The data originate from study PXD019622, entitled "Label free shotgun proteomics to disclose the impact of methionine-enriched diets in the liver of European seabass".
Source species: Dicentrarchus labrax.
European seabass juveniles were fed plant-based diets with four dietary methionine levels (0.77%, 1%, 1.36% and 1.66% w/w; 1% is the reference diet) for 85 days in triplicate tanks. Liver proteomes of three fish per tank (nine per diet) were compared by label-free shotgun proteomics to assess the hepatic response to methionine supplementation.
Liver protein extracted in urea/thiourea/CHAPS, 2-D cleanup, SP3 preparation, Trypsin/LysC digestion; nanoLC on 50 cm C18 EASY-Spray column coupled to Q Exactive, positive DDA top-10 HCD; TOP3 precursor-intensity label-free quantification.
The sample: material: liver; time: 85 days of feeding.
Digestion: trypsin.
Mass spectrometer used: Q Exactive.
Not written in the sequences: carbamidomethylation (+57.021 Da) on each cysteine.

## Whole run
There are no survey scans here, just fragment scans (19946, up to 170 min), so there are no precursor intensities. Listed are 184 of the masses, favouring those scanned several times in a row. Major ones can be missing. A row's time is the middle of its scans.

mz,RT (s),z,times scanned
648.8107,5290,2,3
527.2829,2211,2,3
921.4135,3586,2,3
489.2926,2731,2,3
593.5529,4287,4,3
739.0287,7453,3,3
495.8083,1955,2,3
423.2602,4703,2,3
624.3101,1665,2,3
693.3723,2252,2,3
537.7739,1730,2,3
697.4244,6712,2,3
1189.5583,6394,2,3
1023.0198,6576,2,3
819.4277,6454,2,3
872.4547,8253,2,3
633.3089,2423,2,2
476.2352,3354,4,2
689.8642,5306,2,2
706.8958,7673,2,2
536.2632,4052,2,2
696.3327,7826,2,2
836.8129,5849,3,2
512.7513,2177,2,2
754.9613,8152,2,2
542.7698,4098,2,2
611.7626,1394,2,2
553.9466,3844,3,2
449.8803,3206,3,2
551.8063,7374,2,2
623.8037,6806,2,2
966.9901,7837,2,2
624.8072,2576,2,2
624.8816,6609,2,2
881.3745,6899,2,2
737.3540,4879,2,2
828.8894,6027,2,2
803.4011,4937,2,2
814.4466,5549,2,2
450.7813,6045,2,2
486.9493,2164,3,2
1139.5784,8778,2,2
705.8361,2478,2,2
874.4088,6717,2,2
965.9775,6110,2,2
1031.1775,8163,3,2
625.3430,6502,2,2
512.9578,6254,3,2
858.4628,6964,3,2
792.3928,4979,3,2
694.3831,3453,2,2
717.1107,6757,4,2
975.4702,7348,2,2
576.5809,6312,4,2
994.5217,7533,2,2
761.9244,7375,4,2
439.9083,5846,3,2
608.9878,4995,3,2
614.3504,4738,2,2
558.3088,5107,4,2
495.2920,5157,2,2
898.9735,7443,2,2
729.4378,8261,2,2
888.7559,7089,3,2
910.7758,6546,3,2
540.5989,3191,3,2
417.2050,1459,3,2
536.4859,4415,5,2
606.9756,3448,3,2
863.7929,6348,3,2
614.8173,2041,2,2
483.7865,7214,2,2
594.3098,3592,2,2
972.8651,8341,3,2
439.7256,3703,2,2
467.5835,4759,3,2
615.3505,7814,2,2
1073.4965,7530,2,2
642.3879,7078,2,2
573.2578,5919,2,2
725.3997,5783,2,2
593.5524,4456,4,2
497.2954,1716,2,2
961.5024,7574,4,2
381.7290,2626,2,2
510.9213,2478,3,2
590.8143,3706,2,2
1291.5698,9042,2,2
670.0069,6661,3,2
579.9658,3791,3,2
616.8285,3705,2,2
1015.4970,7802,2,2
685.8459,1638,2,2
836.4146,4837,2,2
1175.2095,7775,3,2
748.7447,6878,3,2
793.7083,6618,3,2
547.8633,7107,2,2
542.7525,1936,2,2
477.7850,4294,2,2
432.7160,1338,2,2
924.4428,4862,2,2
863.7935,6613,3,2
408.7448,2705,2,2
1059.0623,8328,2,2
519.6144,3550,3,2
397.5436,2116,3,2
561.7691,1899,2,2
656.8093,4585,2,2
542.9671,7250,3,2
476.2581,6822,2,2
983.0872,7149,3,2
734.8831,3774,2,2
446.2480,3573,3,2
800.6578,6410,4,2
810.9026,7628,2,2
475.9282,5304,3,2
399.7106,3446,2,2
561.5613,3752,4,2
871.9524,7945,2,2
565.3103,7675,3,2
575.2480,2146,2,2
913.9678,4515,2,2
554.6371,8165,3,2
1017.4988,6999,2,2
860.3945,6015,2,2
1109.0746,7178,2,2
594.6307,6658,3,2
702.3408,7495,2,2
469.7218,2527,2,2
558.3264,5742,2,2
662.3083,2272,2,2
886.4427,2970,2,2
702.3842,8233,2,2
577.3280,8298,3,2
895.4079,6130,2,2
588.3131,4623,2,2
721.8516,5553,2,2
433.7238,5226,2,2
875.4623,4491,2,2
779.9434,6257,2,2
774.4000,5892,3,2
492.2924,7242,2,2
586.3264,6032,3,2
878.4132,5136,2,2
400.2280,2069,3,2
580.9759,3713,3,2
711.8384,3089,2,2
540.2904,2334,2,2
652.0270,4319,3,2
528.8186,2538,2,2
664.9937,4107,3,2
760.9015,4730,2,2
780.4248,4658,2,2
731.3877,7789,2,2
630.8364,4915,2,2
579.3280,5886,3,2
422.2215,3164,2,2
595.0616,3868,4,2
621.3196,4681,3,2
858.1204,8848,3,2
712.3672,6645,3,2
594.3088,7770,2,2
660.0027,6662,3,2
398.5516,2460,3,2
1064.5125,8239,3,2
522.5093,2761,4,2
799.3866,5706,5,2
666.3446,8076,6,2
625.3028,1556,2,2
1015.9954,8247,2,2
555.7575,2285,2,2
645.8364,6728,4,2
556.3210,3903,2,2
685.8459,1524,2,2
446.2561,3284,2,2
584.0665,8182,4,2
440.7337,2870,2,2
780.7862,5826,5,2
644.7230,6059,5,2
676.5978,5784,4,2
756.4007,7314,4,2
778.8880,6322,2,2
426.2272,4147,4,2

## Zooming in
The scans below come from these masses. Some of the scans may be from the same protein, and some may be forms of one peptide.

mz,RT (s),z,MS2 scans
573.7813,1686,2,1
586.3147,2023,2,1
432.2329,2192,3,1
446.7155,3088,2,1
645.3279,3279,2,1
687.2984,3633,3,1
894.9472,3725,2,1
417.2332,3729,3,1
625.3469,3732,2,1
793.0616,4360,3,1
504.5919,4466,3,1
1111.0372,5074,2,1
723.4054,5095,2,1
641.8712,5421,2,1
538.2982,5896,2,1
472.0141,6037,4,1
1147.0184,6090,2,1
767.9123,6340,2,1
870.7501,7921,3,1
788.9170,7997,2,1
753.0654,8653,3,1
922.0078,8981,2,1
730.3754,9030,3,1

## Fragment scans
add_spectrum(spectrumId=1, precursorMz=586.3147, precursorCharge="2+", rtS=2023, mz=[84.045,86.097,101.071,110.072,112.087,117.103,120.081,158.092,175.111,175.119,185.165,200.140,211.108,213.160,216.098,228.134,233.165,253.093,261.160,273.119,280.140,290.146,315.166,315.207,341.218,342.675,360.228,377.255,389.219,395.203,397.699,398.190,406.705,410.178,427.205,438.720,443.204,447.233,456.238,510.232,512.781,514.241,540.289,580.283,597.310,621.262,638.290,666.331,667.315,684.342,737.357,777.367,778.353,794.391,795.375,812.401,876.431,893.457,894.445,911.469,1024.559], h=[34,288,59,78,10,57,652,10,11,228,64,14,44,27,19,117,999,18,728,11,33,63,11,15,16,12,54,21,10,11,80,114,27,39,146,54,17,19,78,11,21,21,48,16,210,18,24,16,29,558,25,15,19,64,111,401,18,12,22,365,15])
Explained peaks: [(84.045, "imm. Q-17"), (86.097, "imm. L/I"), (101.071, "imm. Q"), (110.072, "imm. H"), (112.087, "imm. R-17"), (120.081, "imm. F"), (158.092, "y1-17"), (175.119, "y1"), (185.165, "int. LV-28"), (200.140, "int. VQ-28"), (213.160, "int. LV"), (216.098, "int. QS"), (228.134, "int. VQ"), (233.165, "a2"), (253.093, "int. HD"), (261.160, "b2"), (273.119, "y2-17"), (290.146, "y2"), (315.166, "int. VQS"), (341.218, "int. LVQ"), (342.675, "y6^2"), (360.228, "b3"), (395.203, "int. SGIH"), (397.699, "y7-18^2"), (398.190, "y7-17^2"), (406.705, "y7^2"), (410.178, "y3-17"), (427.205, "y3"), (447.233, "y8-18^2"), (456.238, "y8^2"), (512.781, "y9^2"), (540.289, "y4"), (580.283, "y5-17"), (597.310, "y5"), (666.331, "y6-18"), (667.315, "y6-17"), (684.342, "y6"), (794.391, "y7-18"), (795.375, "y7-17"), (812.401, "y7"), (893.457, "y8-18"), (894.445, "y8-17"), (911.469, "y8"), (1024.559, "y9")]
Top hit: FLVQSGIHDR
Estimated probability: 99%
Alternative assignments: none found
From: Succinate-semialdehyde dehydrogenase (A0A8P4G5P1)

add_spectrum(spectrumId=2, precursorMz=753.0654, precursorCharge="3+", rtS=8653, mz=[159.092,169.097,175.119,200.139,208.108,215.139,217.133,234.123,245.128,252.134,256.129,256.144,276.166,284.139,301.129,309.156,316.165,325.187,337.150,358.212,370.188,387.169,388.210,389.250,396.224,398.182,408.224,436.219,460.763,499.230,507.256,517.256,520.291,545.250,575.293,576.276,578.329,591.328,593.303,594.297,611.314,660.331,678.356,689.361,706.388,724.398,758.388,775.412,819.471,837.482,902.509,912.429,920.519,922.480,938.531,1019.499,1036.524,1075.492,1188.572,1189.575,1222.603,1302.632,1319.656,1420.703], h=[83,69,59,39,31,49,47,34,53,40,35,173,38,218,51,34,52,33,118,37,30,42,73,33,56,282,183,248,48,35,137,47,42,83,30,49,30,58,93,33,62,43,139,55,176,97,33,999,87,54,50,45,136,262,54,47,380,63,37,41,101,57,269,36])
Explained peaks: [(159.092, "imm. W"), (169.097, "int. PA"), (175.119, "y1"), (208.108, "b2-18"), (215.139, "int. IT"), (217.133, "int. FP-28"), (245.128, "int. FP"), (252.134, "y4-17^2"), (256.129, "int. PSA"), (256.144, "int. PW-28"), (276.166, "y2"), (284.139, "int. PW"), (301.129, "int. WN"), (325.187, "int. PAGV"), (337.150, "b4-17"), (387.169, "int. PSAM"), (388.210, "y7^2"), (389.250, "y3"), (396.224, "int. PAGVA"), (398.182, "int. PWN"), (436.219, "b5-17"), (499.230, "int. TPWN"), (507.256, "b6-17"), (520.291, "y4"), (545.250, "int. PWNF"), (591.328, "y5"), (593.303, "b7-18"), (611.314, "b7"), (660.331, "y11^2"), (678.356, "y6"), (706.388, "b8-18"), (724.398, "b8"), (758.388, "y7-17"), (775.412, "y7"), (819.471, "b9-18"), (837.482, "b9"), (920.519, "b10-18"), (922.480, "y8"), (938.531, "b10"), (1019.499, "y9-17"), (1036.524, "y9"), (1222.603, "y10"), (1302.632, "y11-17"), (1319.656, "y11"), (1420.703, "y12")]
Top hit: QPAGVASIITPWNFPSAMITR
Estimated probability: 99%
Alternative assignments: none found
From: Succinate-semialdehyde dehydrogenase (A0A8P4G5P1)

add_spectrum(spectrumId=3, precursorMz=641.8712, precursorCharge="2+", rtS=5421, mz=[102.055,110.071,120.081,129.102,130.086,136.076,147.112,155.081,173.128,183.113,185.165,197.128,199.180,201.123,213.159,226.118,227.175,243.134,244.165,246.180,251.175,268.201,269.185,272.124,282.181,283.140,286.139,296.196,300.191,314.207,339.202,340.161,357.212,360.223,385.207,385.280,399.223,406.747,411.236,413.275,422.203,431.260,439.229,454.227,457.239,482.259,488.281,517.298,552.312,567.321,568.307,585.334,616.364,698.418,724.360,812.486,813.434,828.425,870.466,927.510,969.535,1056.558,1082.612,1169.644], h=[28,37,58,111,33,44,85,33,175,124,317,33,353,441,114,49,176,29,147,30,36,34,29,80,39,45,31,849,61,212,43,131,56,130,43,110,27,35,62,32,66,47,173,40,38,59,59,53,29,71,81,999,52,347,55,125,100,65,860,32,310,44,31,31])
Explained peaks: [(129.102, "y1-18"), (130.086, "y1-17"), (147.112, "y1"), (155.081, "int. PG"), (173.128, "a2"), (183.113, "b2-18"), (185.165, "int. LV-28"), (201.123, "b2"), (213.159, "int. LV"), (226.118, "int. PGA"), (246.180, "y2"), (272.124, "int. VGD"), (282.181, "int. SLV-18"), (286.139, "int. GDL"), (296.196, "b3-18"), (300.191, "int. SLV"), (314.207, "b3"), (339.202, "int. LPGA"), (340.161, "int. PGAN"), (357.212, "int. SLVG"), (360.223, "y3"), (385.207, "int. LVGD"), (385.280, "a4"), (413.275, "b4"), (431.260, "y4"), (439.229, "int. PGANV"), (488.281, "y5"), (568.307, "y6-17"), (870.466, "y9"), (969.535, "y10"), (1082.612, "y11"), (1169.644, "y12")]
Top hit: LSLVGDLPGANVK
Estimated probability: 99%
Alternative assignments: none found
From: Probable serine carboxypeptidase CPVL (cpvl, A0A8C4H7A3)

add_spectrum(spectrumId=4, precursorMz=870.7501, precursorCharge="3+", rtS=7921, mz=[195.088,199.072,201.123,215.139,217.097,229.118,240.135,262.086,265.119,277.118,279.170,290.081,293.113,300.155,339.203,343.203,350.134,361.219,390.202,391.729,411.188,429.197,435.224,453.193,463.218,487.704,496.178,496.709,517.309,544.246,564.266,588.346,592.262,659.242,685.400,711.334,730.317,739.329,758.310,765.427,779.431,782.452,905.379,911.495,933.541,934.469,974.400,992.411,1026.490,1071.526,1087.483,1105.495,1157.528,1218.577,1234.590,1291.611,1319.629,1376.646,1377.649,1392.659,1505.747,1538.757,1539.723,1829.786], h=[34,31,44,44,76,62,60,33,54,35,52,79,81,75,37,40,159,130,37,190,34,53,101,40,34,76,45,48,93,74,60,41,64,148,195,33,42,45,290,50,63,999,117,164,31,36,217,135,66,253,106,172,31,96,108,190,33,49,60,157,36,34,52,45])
Explained peaks: [(195.088, "b2"), (201.123, "int. SL"), (215.139, "int. LT"), (262.086, "int. CE-28"), (290.081, "int. CE"), (343.203, "y7^2"), (361.219, "y3"), (391.729, "y8^2"), (435.224, "int. LTGY"), (453.193, "b8^2"), (487.704, "b9-18^2"), (496.178, "b5"), (496.709, "b9^2"), (517.309, "y5"), (544.246, "b10-18^2"), (588.346, "y6"), (659.242, "b6"), (685.400, "y7"), (730.317, "a7"), (758.310, "b7"), (765.427, "y8-17"), (782.452, "y8"), (905.379, "b8"), (911.495, "y9"), (974.400, "b9-18"), (992.411, "b9"), (1071.526, "y10"), (1087.483, "b10-18"), (1105.495, "b10"), (1218.577, "b11"), (1234.590, "y11"), (1291.611, "y12"), (1319.629, "b12"), (1376.646, "b13"), (1377.649, "b13 isotope"), (1392.659, "y13"), (1505.747, "y14"), (1539.723, "b14")]
Top hit: HGGEDYVFSLLTGYCEPPAGVSVR
Estimated probability: 99%
Alternative assignments: none found
From: Cytochrome c1, heme protein, mitochondrial (LOC127371142, A0A8C4ENC9)

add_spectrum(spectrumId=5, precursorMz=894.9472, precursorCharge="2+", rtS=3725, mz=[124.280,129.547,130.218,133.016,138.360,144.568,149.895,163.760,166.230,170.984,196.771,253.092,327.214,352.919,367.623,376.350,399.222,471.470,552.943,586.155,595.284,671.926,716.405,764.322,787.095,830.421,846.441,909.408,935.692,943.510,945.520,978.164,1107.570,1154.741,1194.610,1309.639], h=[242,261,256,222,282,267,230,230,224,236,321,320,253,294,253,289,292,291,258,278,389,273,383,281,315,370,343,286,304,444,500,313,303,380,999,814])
Explained peaks: [(595.284, "b6"), (716.405, "y6"), (1107.570, "y9"), (1194.610, "y10"), (1309.639, "y11")]
Top hit: LASAHDSYVEISNNLR
Estimated probability: 90%
Alternative assignments: none found
From: Programmed cell death 6-interacting protein (pdcd6ip, A0A8P4KID1)

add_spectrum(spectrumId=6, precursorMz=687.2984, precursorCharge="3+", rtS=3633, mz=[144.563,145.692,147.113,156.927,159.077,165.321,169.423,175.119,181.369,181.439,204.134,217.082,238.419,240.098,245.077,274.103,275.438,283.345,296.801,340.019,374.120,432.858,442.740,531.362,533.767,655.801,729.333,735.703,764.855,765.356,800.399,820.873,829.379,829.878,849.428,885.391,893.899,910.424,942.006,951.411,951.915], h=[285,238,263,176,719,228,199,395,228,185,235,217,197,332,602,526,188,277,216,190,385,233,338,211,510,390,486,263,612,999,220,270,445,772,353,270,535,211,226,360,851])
Explained peaks: [(159.077, "b2"), (175.119, "y1"), (274.103, "b3"), (374.120, "int. DEE"), (533.767, "y8^2"), (655.801, "y10^2"), (729.333, "y11^2"), (764.855, "y12^2"), (765.356, "y12^2 isotope"), (829.379, "y13^2"), (829.878, "y13^2 isotope"), (885.391, "y14-17^2"), (893.899, "y14^2"), (951.411, "y15^2")]
Top hit: SADEEAFEDNSEEYIRR
Estimated probability: 99%
Alternative assignments: none found
From: Exportin-2 (A0A8C4HZ24)

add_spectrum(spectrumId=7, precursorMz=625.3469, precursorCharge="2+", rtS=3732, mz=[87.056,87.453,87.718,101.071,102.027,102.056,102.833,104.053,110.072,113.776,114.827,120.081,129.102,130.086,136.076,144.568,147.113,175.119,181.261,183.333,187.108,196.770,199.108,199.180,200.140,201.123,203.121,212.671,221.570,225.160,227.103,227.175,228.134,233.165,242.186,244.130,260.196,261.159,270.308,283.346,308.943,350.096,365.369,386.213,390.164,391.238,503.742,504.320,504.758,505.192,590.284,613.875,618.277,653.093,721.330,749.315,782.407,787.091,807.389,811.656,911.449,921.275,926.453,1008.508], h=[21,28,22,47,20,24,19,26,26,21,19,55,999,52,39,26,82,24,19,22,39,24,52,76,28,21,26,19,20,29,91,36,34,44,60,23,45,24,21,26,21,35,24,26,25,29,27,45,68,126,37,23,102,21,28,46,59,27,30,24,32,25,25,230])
Explained peaks: [(102.056, "imm. E"), (104.053, "imm. M"), (129.102, "y1-18"), (130.086, "y1-17"), (136.076, "imm. Y"), (147.113, "y1"), (225.160, "b2-17"), (242.186, "b2"), (260.196, "y2"), (390.164, "int. PEY"), (391.238, "y3"), (504.320, "y4"), (504.758, "y8^2"), (505.192, "int. PEYD"), (618.277, "int. PEYDI"), (749.315, "int. PEYDIM"), (782.407, "y6"), (911.449, "y7"), (1008.508, "y8")]
Top hit: LKPEYDIMLK
Estimated probability: 99%
Alternative assignments: none found
From: Obg like ATPase 1 (A0A8C4EGE8)

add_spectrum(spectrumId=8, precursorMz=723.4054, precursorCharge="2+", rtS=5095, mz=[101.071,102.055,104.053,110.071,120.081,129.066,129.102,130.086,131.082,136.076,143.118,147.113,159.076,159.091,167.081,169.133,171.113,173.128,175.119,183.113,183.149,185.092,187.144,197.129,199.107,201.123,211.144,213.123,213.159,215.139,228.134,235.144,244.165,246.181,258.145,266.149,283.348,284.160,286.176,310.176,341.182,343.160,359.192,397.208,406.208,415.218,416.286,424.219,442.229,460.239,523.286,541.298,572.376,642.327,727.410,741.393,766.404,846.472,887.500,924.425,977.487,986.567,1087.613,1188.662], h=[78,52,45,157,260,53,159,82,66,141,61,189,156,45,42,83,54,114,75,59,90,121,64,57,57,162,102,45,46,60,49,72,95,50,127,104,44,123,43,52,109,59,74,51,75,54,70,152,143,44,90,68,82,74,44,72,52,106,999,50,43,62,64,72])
Explained peaks: [(104.053, "imm. M"), (129.102, "y1-18"), (130.086, "y1-17"), (131.082, "a2"), (143.118, "int. AV-28"), (147.113, "y1"), (159.076, "b2"), (167.081, "int. PS-18"), (169.133, "int. VP-28"), (171.113, "int. AV"), (173.128, "int. VT-28"), (183.113, "int. VT-18"), (185.092, "int. PS"), (197.129, "int. VP"), (201.123, "int. VT"), (213.159, "int. LV"), (246.181, "y2"), (258.145, "b3"), (266.149, "int. VPS-18"), (284.160, "int. VPS"), (341.182, "b4-18"), (359.192, "b4"), (416.286, "y4"), (442.229, "b5-18"), (460.239, "b5"), (541.298, "b6-18"), (572.376, "y6"), (887.500, "y9"), (986.567, "y10"), (1087.613, "y11"), (1188.662, "y12")]
Top hit: SAVTTVPSMGVGLVK
Estimated probability: 99%
Alternative assignments: none found
From: Transmembrane protein 263 (zgc:153675, A0A8P4FWW9)

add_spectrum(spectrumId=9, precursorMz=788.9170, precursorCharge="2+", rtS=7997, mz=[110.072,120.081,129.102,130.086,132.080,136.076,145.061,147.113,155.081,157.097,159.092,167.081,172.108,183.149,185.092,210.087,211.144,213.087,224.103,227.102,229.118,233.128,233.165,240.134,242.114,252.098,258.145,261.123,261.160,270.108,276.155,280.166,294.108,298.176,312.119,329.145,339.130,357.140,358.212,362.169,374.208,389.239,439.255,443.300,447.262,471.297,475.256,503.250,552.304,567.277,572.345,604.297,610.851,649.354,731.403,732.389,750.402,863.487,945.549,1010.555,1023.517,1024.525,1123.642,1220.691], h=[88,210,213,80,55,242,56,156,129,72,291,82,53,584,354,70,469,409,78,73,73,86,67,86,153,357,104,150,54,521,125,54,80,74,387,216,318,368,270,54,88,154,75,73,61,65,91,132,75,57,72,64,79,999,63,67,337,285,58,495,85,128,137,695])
Explained peaks: [(120.081, "imm. F"), (129.102, "y1-18"), (130.086, "y1-17"), (136.076, "imm. Y"), (145.061, "int. GS"), (147.113, "y1"), (155.081, "int. PG"), (183.149, "int. PL-28"), (185.092, "a2"), (211.144, "int. PL"), (213.087, "b2"), (233.128, "int. PY-28"), (233.165, "int. LF-28"), (242.114, "a3"), (252.098, "b3-18"), (258.145, "y2-18"), (261.123, "int. PY"), (261.160, "int. LF"), (270.108, "b3"), (276.155, "y2"), (280.166, "int. SPL-18"), (298.176, "int. SPL"), (329.145, "a4"), (339.130, "b4-18"), (357.140, "b4"), (358.212, "int. PLF"), (362.169, "int. TPY"), (374.208, "int. PYL"), (389.239, "y3"), (471.297, "int. PLFL"), (475.256, "int. LTPY"), (503.250, "int. PYLE"), (552.304, "y4"), (567.277, "b6"), (572.345, "int. PLFLT"), (610.851, "y10^2"), (649.354, "y5"), (731.403, "y13^2"), (732.389, "y6-18"), (750.402, "y6"), (863.487, "y7"), (1010.555, "y8"), (1123.642, "y9"), (1220.691, "y10")]
Top hit: DPGSPLFLTPYLEK
Estimated probability: 99%
Alternative assignments: none found
From: Probable serine carboxypeptidase CPVL (cpvl, A0A8C4H7A3)

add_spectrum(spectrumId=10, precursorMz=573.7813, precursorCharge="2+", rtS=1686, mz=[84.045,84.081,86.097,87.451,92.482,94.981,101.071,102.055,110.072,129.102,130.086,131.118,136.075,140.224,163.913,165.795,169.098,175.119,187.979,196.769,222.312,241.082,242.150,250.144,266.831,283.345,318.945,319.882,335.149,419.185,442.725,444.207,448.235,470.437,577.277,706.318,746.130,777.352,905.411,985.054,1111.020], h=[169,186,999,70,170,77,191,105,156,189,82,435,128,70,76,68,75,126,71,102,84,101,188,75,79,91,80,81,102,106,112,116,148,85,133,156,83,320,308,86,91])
Explained peaks: [(84.045, "imm. E-18"), (86.097, "imm. L/I"), (101.071, "imm. Q"), (102.055, "imm. E"), (175.119, "y1"), (242.150, "b2"), (335.149, "y2"), (444.207, "y7-18^2"), (448.235, "y3"), (577.277, "y4"), (706.318, "y5"), (777.352, "y6"), (905.411, "y7")]
Top hit: LQQAEELCR
Estimated probability: 99%
Alternative assignments: none found
From: Signal recognition particle subunit SRP72 (srp72, A0A8C4EPP8)

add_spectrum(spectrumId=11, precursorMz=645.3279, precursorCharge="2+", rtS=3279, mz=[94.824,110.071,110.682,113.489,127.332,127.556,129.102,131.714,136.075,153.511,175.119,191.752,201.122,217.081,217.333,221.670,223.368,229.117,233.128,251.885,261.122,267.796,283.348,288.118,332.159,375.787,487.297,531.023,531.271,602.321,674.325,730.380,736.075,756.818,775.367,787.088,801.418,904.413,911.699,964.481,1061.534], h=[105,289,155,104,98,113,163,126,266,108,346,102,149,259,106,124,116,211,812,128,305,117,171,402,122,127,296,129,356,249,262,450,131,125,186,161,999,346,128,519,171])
Explained peaks: [(136.075, "imm. Y"), (175.119, "y1"), (201.122, "a2"), (229.117, "b2"), (233.128, "int. PY-28"), (261.122, "int. PY"), (332.159, "int. PYA"), (487.297, "y4"), (531.271, "y9^2"), (602.321, "y5"), (730.380, "y6"), (801.418, "y7"), (964.481, "y8"), (1061.534, "y9")]
Top hit: LDPYAQDLQAR
Estimated probability: 99%
Alternative assignments: none found
From: Apolipoprotein A-IV (A0A8C4DD04)

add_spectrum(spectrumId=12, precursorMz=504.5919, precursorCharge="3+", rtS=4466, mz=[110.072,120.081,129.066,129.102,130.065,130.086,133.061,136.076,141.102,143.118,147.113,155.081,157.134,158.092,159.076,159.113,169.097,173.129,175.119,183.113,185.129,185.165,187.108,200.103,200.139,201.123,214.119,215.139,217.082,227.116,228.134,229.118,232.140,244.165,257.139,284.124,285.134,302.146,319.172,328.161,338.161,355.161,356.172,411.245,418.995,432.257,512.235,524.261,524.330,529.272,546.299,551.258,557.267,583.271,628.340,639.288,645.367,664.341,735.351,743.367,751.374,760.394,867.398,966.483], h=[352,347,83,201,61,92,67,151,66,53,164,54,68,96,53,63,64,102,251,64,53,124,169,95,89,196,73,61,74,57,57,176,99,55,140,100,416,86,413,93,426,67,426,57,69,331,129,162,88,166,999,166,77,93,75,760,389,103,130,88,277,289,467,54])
Explained peaks: [(110.072, "imm. H"), (120.081, "imm. F"), (141.102, "int. AP-28"), (158.092, "y1-17"), (169.097, "int. AP"), (173.129, "int. LS-28"), (175.119, "y1"), (183.113, "int. LS-18"), (200.139, "int. NL-28"), (201.123, "int. LS"), (214.119, "int. VN"), (227.116, "b4^2"), (228.134, "int. NL"), (229.118, "int. DL"), (232.140, "y2"), (257.139, "a2"), (284.124, "int. PAD"), (285.134, "b2"), (302.146, "y3-17"), (319.172, "y3"), (338.161, "b3-18"), (355.161, "int. APAD"), (356.172, "b3"), (432.257, "y4"), (512.235, "int. PADLD"), (524.261, "b5"), (529.272, "y5-17"), (546.299, "y5"), (628.340, "y6-17"), (639.288, "b6"), (645.367, "y6"), (743.367, "y7-17"), (760.394, "y7"), (867.398, "b8")]
Top hit: HFAPADLDVNLSGR
Estimated probability: 99%
Alternative assignments: none found
From: Dehydrogenase/reductase (SDR family) member 12 (A0A8P4G8J7)

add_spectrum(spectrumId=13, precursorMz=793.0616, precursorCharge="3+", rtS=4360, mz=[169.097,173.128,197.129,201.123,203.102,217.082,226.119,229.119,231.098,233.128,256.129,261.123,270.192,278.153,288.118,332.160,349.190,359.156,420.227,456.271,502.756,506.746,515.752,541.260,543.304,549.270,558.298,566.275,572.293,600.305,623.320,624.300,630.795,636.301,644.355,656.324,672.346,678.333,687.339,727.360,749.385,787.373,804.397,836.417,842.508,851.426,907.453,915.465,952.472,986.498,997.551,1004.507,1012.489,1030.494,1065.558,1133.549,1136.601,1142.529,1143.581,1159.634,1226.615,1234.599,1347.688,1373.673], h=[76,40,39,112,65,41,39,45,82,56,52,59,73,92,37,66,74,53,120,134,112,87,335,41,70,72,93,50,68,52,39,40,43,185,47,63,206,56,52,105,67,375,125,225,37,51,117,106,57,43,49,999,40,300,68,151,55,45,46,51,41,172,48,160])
Explained peaks: [(169.097, "int. PA"), (173.128, "int. SL-28"), (201.123, "int. SL"), (203.102, "int. TE-28"), (217.082, "int. SE"), (229.119, "int. DI"), (231.098, "int. TE"), (256.129, "int. PAS"), (261.123, "y2-17"), (270.192, "b2"), (278.153, "y2"), (288.118, "int. SEA"), (332.160, "y3-17"), (349.190, "y3"), (359.156, "int. DKD"), (420.227, "y4"), (456.271, "b3"), (502.756, "y10^2"), (506.746, "b8-18^2"), (515.752, "b8^2"), (543.304, "b4"), (549.270, "y5"), (572.293, "b9^2"), (636.301, "y6"), (644.355, "a5"), (672.346, "b5"), (678.333, "b11-18^2"), (687.339, "b11^2"), (749.385, "y7"), (787.373, "b6"), (836.417, "y8"), (907.453, "y9"), (915.465, "b7"), (986.498, "y10-18"), (1004.507, "y10"), (1012.489, "b8-18"), (1030.494, "b8"), (1133.549, "y11"), (1143.581, "b9"), (1226.615, "b10-18"), (1234.599, "y12"), (1347.688, "y13"), (1373.673, "b11")]
Top hit: RIWSEDKDITEPASLSEAAMK
Estimated probability: 99%
Alternative assignments: none found
From: Glutathione S-transferase kappa (LOC127366841, A0A8C4DIA0)

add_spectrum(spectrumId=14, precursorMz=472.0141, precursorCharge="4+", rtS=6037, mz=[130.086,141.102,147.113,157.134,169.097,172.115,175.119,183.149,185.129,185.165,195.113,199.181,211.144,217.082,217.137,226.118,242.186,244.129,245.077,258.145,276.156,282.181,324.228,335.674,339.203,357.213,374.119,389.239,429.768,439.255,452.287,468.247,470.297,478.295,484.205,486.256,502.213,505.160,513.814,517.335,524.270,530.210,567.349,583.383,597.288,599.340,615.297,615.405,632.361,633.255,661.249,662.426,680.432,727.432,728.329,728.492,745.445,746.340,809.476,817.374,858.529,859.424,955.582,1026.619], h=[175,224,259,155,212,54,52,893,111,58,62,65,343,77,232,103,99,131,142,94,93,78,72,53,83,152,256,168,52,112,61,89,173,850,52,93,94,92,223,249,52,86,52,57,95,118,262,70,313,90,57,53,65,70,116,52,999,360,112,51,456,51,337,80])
Explained peaks: [(130.086, "y1-17"), (141.102, "int. AP-28"), (147.113, "y1"), (157.134, "int. IA-28"), (169.097, "int. AP"), (183.149, "int. PI-28"), (185.129, "int. IA"), (211.144, "int. PI"), (217.082, "int. DE-28"), (242.186, "b2"), (244.129, "int. KD"), (245.077, "int. DE"), (258.145, "y2-18"), (276.156, "y2"), (282.181, "int. IAP"), (324.228, "int. PIL"), (339.203, "b3-18"), (357.213, "b3"), (374.119, "int. DEE"), (389.239, "y3"), (429.768, "y7^2"), (439.255, "int. PILD"), (468.247, "b4-18"), (470.297, "int. ILDK"), (478.295, "y8^2"), (486.256, "b4"), (502.213, "int. KDEE"), (505.160, "int. DEEM"), (513.814, "y9^2"), (517.335, "y4"), (567.349, "int. PILDK"), (597.288, "b5-18"), (615.297, "b5"), (632.361, "y5"), (680.432, "int. PILDKL"), (727.432, "y6-18"), (728.329, "b6-18"), (745.445, "y6"), (746.340, "b6"), (858.529, "y7"), (859.424, "b7"), (955.582, "y8"), (1026.619, "y9")]
Top hit: LKDEEMIAPILDKLEK
Estimated probability: 99%
Alternative assignments: none found
From: Obg like ATPase 1 (A0A8C4EGE8)

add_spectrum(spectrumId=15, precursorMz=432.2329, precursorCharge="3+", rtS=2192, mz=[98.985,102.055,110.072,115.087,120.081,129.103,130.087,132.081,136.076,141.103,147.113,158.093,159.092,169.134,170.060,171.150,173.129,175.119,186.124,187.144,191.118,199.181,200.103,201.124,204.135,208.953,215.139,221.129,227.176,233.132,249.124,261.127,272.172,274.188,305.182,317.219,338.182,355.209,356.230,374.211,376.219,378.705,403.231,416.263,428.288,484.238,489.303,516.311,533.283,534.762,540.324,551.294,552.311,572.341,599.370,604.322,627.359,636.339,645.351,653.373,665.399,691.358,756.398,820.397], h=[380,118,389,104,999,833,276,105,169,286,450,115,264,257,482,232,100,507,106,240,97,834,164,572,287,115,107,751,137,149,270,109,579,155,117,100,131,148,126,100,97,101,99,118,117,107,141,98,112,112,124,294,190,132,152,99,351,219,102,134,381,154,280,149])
Explained peaks: [(102.055, "imm. E"), (120.081, "imm. F"), (158.093, "y1-17"), (175.119, "y1"), (199.181, "a2"), (227.176, "b2"), (355.209, "y3-64"), (484.238, "y8^2"), (534.762, "y9^2"), (540.324, "y5-64"), (604.322, "y5"), (627.359, "y6-64"), (756.398, "y7-64"), (820.397, "y7")]
Top hit: LITFESGKPM[Oxidation]R
Estimated probability: 98%
Alternative assignments: none found
From: Succinate-semialdehyde dehydrogenase (A0A8P4G5P1)

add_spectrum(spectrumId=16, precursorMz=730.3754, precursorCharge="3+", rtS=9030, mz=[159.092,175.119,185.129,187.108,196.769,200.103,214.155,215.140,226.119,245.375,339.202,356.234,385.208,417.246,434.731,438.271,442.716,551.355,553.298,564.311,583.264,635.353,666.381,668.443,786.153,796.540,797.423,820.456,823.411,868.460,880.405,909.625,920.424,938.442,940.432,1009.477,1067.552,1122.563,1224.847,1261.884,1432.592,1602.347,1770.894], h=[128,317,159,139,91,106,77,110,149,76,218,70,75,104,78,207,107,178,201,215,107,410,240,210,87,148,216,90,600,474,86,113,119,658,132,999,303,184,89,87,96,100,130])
Explained peaks: [(175.119, "y1"), (185.129, "int. IA"), (200.103, "int. AQ"), (226.119, "int. PQ"), (339.202, "b3"), (417.246, "y3"), (438.271, "int. PQLV"), (551.355, "b5"), (553.298, "int. PQLVD"), (564.311, "y4"), (635.353, "y5"), (666.381, "b6"), (797.423, "b7"), (823.411, "y7"), (868.460, "b8"), (920.424, "y8-18"), (938.442, "y8"), (1009.477, "y9"), (1067.552, "b10"), (1122.563, "y10")]
Top hit: LPQLVDMAAQIADGMAFIER
Estimated probability: 98%
Alternative assignments: none found
From: a variant or close relative of Tyrosine-protein kinase (yrk, A0A8P4FXL2)

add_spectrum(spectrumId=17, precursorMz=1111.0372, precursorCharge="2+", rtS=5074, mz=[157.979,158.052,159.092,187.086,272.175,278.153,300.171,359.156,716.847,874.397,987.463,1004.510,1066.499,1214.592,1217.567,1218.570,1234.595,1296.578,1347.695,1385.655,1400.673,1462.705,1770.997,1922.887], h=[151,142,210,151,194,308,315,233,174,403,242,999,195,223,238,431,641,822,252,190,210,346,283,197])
Compared with scan 13, the neutral mass is about 156.10 Da lighter. Shared peaks include scan 13's y2, y10, y12 and y13. Moved by the same mass: scan 13's b3 to 300.171 (b2 here), b8 to 874.397 (b7 here), b11 to 1217.567 (b10 here).
Explained peaks: [(159.092, "imm. W"), (272.175, "a2"), (278.153, "y2"), (300.171, "b2"), (359.156, "int. DKD"), (874.397, "b7"), (1004.510, "y10"), (1217.567, "b10"), (1234.595, "y12"), (1347.695, "y13"), (1385.655, "b12"), (1462.705, "y14")]
Top hit: IWSEDKDITEPASLSEAAMK
Estimated probability: 90%
Alternative assignments: none found
From: Glutathione S-transferase kappa (LOC127366841, A0A8C4DIA0)

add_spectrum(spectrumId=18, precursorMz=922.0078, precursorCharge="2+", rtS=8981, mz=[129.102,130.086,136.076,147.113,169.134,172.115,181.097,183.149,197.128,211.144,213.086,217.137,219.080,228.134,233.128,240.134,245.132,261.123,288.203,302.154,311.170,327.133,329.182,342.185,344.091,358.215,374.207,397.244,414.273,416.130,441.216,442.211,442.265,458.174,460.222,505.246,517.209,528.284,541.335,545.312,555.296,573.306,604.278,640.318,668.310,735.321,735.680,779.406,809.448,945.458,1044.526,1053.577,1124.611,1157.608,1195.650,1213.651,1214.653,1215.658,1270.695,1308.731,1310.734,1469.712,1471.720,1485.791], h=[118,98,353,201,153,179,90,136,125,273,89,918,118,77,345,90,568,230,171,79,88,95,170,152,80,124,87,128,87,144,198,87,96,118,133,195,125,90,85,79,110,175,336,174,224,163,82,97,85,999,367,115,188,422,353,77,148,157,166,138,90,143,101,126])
Explained peaks: [(129.102, "y1-18"), (130.086, "y1-17"), (136.076, "imm. Y"), (147.113, "y1"), (169.134, "int. VP-28"), (183.149, "int. PL-28"), (197.128, "int. VP"), (211.144, "int. PL"), (217.137, "a2"), (245.132, "b2"), (261.123, "y2-17"), (327.133, "int. YY"), (329.182, "int. LGSA"), (342.185, "int. PLM"), (358.215, "b3"), (441.216, "y3"), (458.174, "int. MYY"), (505.246, "int. PLMY"), (545.312, "a6"), (555.296, "b6-18"), (573.306, "b6"), (604.278, "y4"), (668.310, "int. PLMYY"), (735.321, "y5"), (945.458, "y7"), (1044.526, "y8"), (1157.608, "y9"), (1270.695, "y10"), (1485.791, "y13")]
Top hit: MLLGSAILVPLMYYMK
Estimated probability: 90%
Alternative assignments: none found
From: Cytochrome c1, heme protein, mitochondrial (LOC127371142, A0A8C4ENC9)

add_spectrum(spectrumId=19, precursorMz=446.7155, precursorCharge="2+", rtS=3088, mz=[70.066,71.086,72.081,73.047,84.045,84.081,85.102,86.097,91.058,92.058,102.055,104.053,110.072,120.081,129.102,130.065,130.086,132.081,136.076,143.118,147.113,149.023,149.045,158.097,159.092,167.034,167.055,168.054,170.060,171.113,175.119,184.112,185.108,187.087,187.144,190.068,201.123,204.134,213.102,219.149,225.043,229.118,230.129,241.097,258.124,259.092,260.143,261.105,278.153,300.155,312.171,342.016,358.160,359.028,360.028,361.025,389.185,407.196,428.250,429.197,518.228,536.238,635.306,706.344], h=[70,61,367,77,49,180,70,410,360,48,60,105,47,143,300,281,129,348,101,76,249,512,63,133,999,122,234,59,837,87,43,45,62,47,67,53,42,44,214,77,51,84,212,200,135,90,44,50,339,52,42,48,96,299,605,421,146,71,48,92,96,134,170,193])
Explained peaks: [(72.081, "imm. V"), (84.045, "imm. E-18"), (84.081, "imm. K-17"), (102.055, "imm. E"), (104.053, "imm. M"), (129.102, "y1-18"), (130.086, "y1-17"), (147.113, "y1"), (159.092, "imm. W"), (230.129, "a2"), (258.124, "b2"), (260.143, "y2-18"), (278.153, "y2"), (300.155, "int. AVE"), (358.160, "int. VEE"), (389.185, "y3-18"), (407.196, "y3"), (429.197, "int. AVEE"), (518.228, "y4-18"), (536.238, "y4"), (635.306, "y5"), (706.344, "y6")]
Top hit: WAVEEMK
Estimated probability: 99%
Alternative assignments: none found
From: Calnexin (canx, A0A8C4NQV1)

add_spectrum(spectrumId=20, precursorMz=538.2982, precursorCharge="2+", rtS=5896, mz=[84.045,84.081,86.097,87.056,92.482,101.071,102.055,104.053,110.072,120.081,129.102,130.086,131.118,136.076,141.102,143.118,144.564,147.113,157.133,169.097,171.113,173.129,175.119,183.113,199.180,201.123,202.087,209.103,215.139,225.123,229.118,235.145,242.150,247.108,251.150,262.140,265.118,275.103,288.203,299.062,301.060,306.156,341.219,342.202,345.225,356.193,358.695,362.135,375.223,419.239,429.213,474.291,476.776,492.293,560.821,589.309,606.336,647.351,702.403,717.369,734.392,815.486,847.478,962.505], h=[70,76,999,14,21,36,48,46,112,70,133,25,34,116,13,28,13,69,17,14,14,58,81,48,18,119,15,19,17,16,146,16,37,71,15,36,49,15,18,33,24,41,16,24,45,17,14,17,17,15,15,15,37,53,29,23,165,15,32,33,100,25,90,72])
Explained peaks: [(84.045, "imm. Q-17"), (86.097, "imm. L/I"), (87.056, "imm. N"), (101.071, "imm. Q"), (120.081, "imm. F"), (143.118, "int. GI-28"), (171.113, "int. GI"), (175.119, "y1"), (201.123, "a2"), (229.118, "b2"), (242.150, "int. LQ"), (288.203, "y2"), (342.202, "b3"), (345.225, "y3"), (356.193, "int. LQN"), (492.293, "y4"), (589.309, "y5-17"), (606.336, "y5"), (717.369, "y6-17"), (734.392, "y6"), (847.478, "y7"), (962.505, "y8")]
Top hit: IDLQNFGIR
Estimated probability: 99%
Alternative assignments: none found
From: SWI/SNF complex subunit SMARCC1 (smarcc1a, A0A8C4GEV1)

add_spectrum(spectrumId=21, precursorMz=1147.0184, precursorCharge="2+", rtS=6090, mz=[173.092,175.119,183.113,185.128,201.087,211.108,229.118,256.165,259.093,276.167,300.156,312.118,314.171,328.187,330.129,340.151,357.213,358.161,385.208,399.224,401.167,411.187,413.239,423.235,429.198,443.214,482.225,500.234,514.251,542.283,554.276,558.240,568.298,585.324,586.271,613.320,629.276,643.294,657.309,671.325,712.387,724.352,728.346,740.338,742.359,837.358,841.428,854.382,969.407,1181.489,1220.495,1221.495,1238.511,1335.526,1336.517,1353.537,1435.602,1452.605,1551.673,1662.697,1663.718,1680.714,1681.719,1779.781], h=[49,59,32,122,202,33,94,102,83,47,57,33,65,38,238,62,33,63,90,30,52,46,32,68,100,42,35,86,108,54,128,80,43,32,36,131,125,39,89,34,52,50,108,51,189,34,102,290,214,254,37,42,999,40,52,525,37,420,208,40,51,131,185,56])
Explained peaks: [(173.092, "int. AE-28"), (175.119, "y1"), (185.128, "b2"), (201.087, "int. AE"), (211.108, "int. EV-18"), (229.118, "int. EV"), (256.165, "b3"), (259.093, "int. EE"), (276.167, "y2"), (312.118, "int. AEE-18"), (314.171, "int. IAE"), (328.187, "int. VEV"), (330.129, "int. AEE"), (340.151, "int. EEV-18"), (357.213, "a4"), (358.161, "int. EEV"), (385.208, "b4"), (423.235, "y3"), (429.198, "int. AEEV"), (443.214, "int. IAEE"), (514.251, "b5"), (554.276, "y4"), (585.324, "a6"), (613.320, "b6"), (724.352, "b7-18"), (740.338, "y6"), (742.359, "b7"), (837.358, "y7-17"), (841.428, "b8"), (854.382, "y7"), (969.407, "y8"), (1181.489, "y10"), (1220.495, "y11-18"), (1221.495, "y11-18 isotope"), (1238.511, "y11"), (1335.526, "y12-18"), (1336.517, "y12-17"), (1353.537, "y12"), (1452.605, "y13"), (1551.673, "y14"), (1662.697, "y15-18"), (1680.714, "y15"), (1681.719, "y15 isotope"), (1779.781, "y16")]
Top hit: AIAEEVEVVDGPDDNGEMFTR
Estimated probability: 99%
Alternative assignments: none found
From: Cytochrome c1, heme protein, mitochondrial (LOC127371142, A0A8C4ENC9)

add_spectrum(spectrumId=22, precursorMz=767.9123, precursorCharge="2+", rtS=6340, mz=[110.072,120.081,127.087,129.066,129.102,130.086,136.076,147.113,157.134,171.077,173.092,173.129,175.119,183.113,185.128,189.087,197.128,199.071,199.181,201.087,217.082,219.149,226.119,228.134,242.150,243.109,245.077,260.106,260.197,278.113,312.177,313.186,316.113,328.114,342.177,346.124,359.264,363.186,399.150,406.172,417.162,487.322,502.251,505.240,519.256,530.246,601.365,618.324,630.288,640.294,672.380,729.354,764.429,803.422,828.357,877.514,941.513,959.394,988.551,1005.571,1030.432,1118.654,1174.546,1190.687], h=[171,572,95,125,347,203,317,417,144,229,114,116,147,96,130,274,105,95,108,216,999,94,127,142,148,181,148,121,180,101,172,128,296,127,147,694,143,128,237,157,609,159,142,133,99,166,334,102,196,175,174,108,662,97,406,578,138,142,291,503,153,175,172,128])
Explained peaks: [(129.102, "y1-18"), (130.086, "y1-17"), (136.076, "imm. Y"), (147.113, "y1"), (157.134, "int. AL-28"), (173.092, "int. EA-28"), (185.128, "int. AL"), (189.087, "a2"), (199.071, "b2-18"), (201.087, "int. EA"), (217.082, "b2"), (228.134, "int. QV"), (242.150, "int. LQ"), (243.109, "int. NQ"), (245.077, "int. DE"), (260.197, "y2"), (278.113, "int. YN"), (313.186, "int. ALQ"), (316.113, "int. DEA"), (328.114, "b3-18"), (342.177, "int. NQV"), (346.124, "b3"), (359.264, "y3"), (399.150, "b4-18"), (406.172, "int. YNQ"), (417.162, "b4"), (487.322, "y4"), (502.251, "a5"), (505.240, "int. YNQV"), (519.256, "int. QLYN"), (530.246, "b5"), (601.365, "y5"), (640.294, "b6-18"), (764.429, "y6"), (877.514, "y7"), (988.551, "y8-17"), (1005.571, "y8"), (1118.654, "y9")]
Top hit: TDEALQLYNQVIK
Estimated probability: 99%
Alternative assignments: none found
From: Signal recognition particle subunit SRP72 (srp72, A0A8C4EPP8)

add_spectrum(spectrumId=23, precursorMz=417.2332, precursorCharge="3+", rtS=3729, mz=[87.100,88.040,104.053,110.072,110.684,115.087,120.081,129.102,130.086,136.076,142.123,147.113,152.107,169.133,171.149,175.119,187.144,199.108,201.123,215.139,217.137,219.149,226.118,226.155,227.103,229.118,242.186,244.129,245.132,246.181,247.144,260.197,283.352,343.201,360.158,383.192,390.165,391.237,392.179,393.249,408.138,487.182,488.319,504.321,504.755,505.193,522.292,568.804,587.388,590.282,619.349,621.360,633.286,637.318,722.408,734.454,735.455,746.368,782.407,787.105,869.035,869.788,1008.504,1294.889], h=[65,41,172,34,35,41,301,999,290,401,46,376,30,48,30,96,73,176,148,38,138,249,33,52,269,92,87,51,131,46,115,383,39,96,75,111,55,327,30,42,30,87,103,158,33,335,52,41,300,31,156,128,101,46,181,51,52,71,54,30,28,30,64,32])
The same neutral mass as scan 7, in a different charge state and at about the same time. Recurring here: scan 7's b2, y1, y2, y3, y4, y6, y8 and y8^2.
Explained peaks: [(88.040, "imm. D"), (104.053, "imm. M"), (129.102, "y1-18"), (130.086, "y1-17"), (136.076, "imm. Y"), (147.113, "y1"), (242.186, "b2"), (260.197, "y2"), (360.158, "int. DIM"), (383.192, "y6-17^2"), (390.165, "int. PEY"), (391.237, "y3"), (392.179, "int. YDI"), (408.138, "int. EYD"), (504.321, "y4"), (504.755, "y8^2"), (505.193, "int. PEYD"), (568.804, "y9^2"), (619.349, "y5"), (746.368, "b6"), (782.407, "y6"), (1008.504, "y8")]
Top hit: LKPEYDIMLK
Estimated probability: 99%
Alternative assignments: none found
From: Obg like ATPase 1 (A0A8C4EGE8)

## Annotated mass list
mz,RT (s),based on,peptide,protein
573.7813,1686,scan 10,LQQAEELCR,srp72
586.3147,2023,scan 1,FLVQSGIHDR,Succinate-semialdehyde dehydrogenase (A0A8P4G5P1)
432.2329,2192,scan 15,LITFESGKPM[Oxidation]R,Succinate-semialdehyde dehydrogenase (A0A8P4G5P1)
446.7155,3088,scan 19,WAVEEMK,canx
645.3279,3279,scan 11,LDPYAQDLQAR,Apolipoprotein A-IV (A0A8C4DD04)
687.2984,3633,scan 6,SADEEAFEDNSEEYIRR,Exportin-2 (A0A8C4HZ24)
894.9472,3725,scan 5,LASAHDSYVEISNNLR,pdcd6ip
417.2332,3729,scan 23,LKPEYDIMLK,Obg like ATPase 1 (A0A8C4EGE8)
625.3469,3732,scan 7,LKPEYDIMLK,Obg like ATPase 1 (A0A8C4EGE8)
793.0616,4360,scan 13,RIWSEDKDITEPASLSEAAMK,Glutathione S-transferase kappa (A0A8C4DIA0)
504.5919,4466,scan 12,HFAPADLDVNLSGR,Dehydrogenase/reductase (SDR family) member 12 (A0A8P4G8J7)
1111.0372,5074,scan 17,IWSEDKDITEPASLSEAAMK,Glutathione S-transferase kappa (A0A8C4DIA0)
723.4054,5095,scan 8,SAVTTVPSMGVGLVK,Transmembrane protein 263 (A0A8P4FWW9)
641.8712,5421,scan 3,LSLVGDLPGANVK,cpvl
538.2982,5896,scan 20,IDLQNFGIR,smarcc1a
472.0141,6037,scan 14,LKDEEMIAPILDKLEK,Obg like ATPase 1 (A0A8C4EGE8)
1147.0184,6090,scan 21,AIAEEVEVVDGPDDNGEMFTR,"Cytochrome c1, heme protein, mitochondrial (A0A8C4ENC9)"
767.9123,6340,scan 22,TDEALQLYNQVIK,srp72
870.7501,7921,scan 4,HGGEDYVFSLLTGYCEPPAGVSVR,"Cytochrome c1, heme protein, mitochondrial (A0A8C4ENC9)"
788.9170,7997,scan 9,DPGSPLFLTPYLEK,cpvl
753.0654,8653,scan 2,QPAGVASIITPWNFPSAMITR,Succinate-semialdehyde dehydrogenase (A0A8P4G5P1)
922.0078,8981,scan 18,MLLGSAILVPLMYYMK,"Cytochrome c1, heme protein, mitochondrial (A0A8C4ENC9)"
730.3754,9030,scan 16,LPQLVDMAAQIADGMAFIER,a variant or close relative of yrk

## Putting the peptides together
- Scans 1, 2 and 15: 3 peptides of Succinate-semialdehyde dehydrogenase (A0A8P4G5P1). These scans cover residues 133-143, 185-205 and 338-347 of its 527 residues.
- Scans 3 and 9: 2 peptides of Probable serine carboxypeptidase CPVL (cpvl, A0A8C4H7A3). These scans cover residues 43-56 and 65-77 of its 478 residues.
- Scans 4, 18 and 21: 3 peptides of Cytochrome c1, heme protein, mitochondrial (LOC127371142, A0A8C4ENC9). These scans cover residues 129-149, 187-210 and 274-289 of its 307 residues.
- Scans 7, 14 and 23: 2 peptides of Obg like ATPase 1 (A0A8C4EGE8). These scans cover residues 153-168 and 178-187 of its 369 residues.
- Scans 10 and 22: 2 peptides of Signal recognition particle subunit SRP72 (srp72, A0A8C4EPP8). These scans cover residues 200-208 and 243-255 of its 673 residues.
- Scans 13 and 17: 2 peptides of Glutathione S-transferase kappa (LOC127366841, A0A8C4DIA0). These scans cover residues 126-146 of its 228 residues.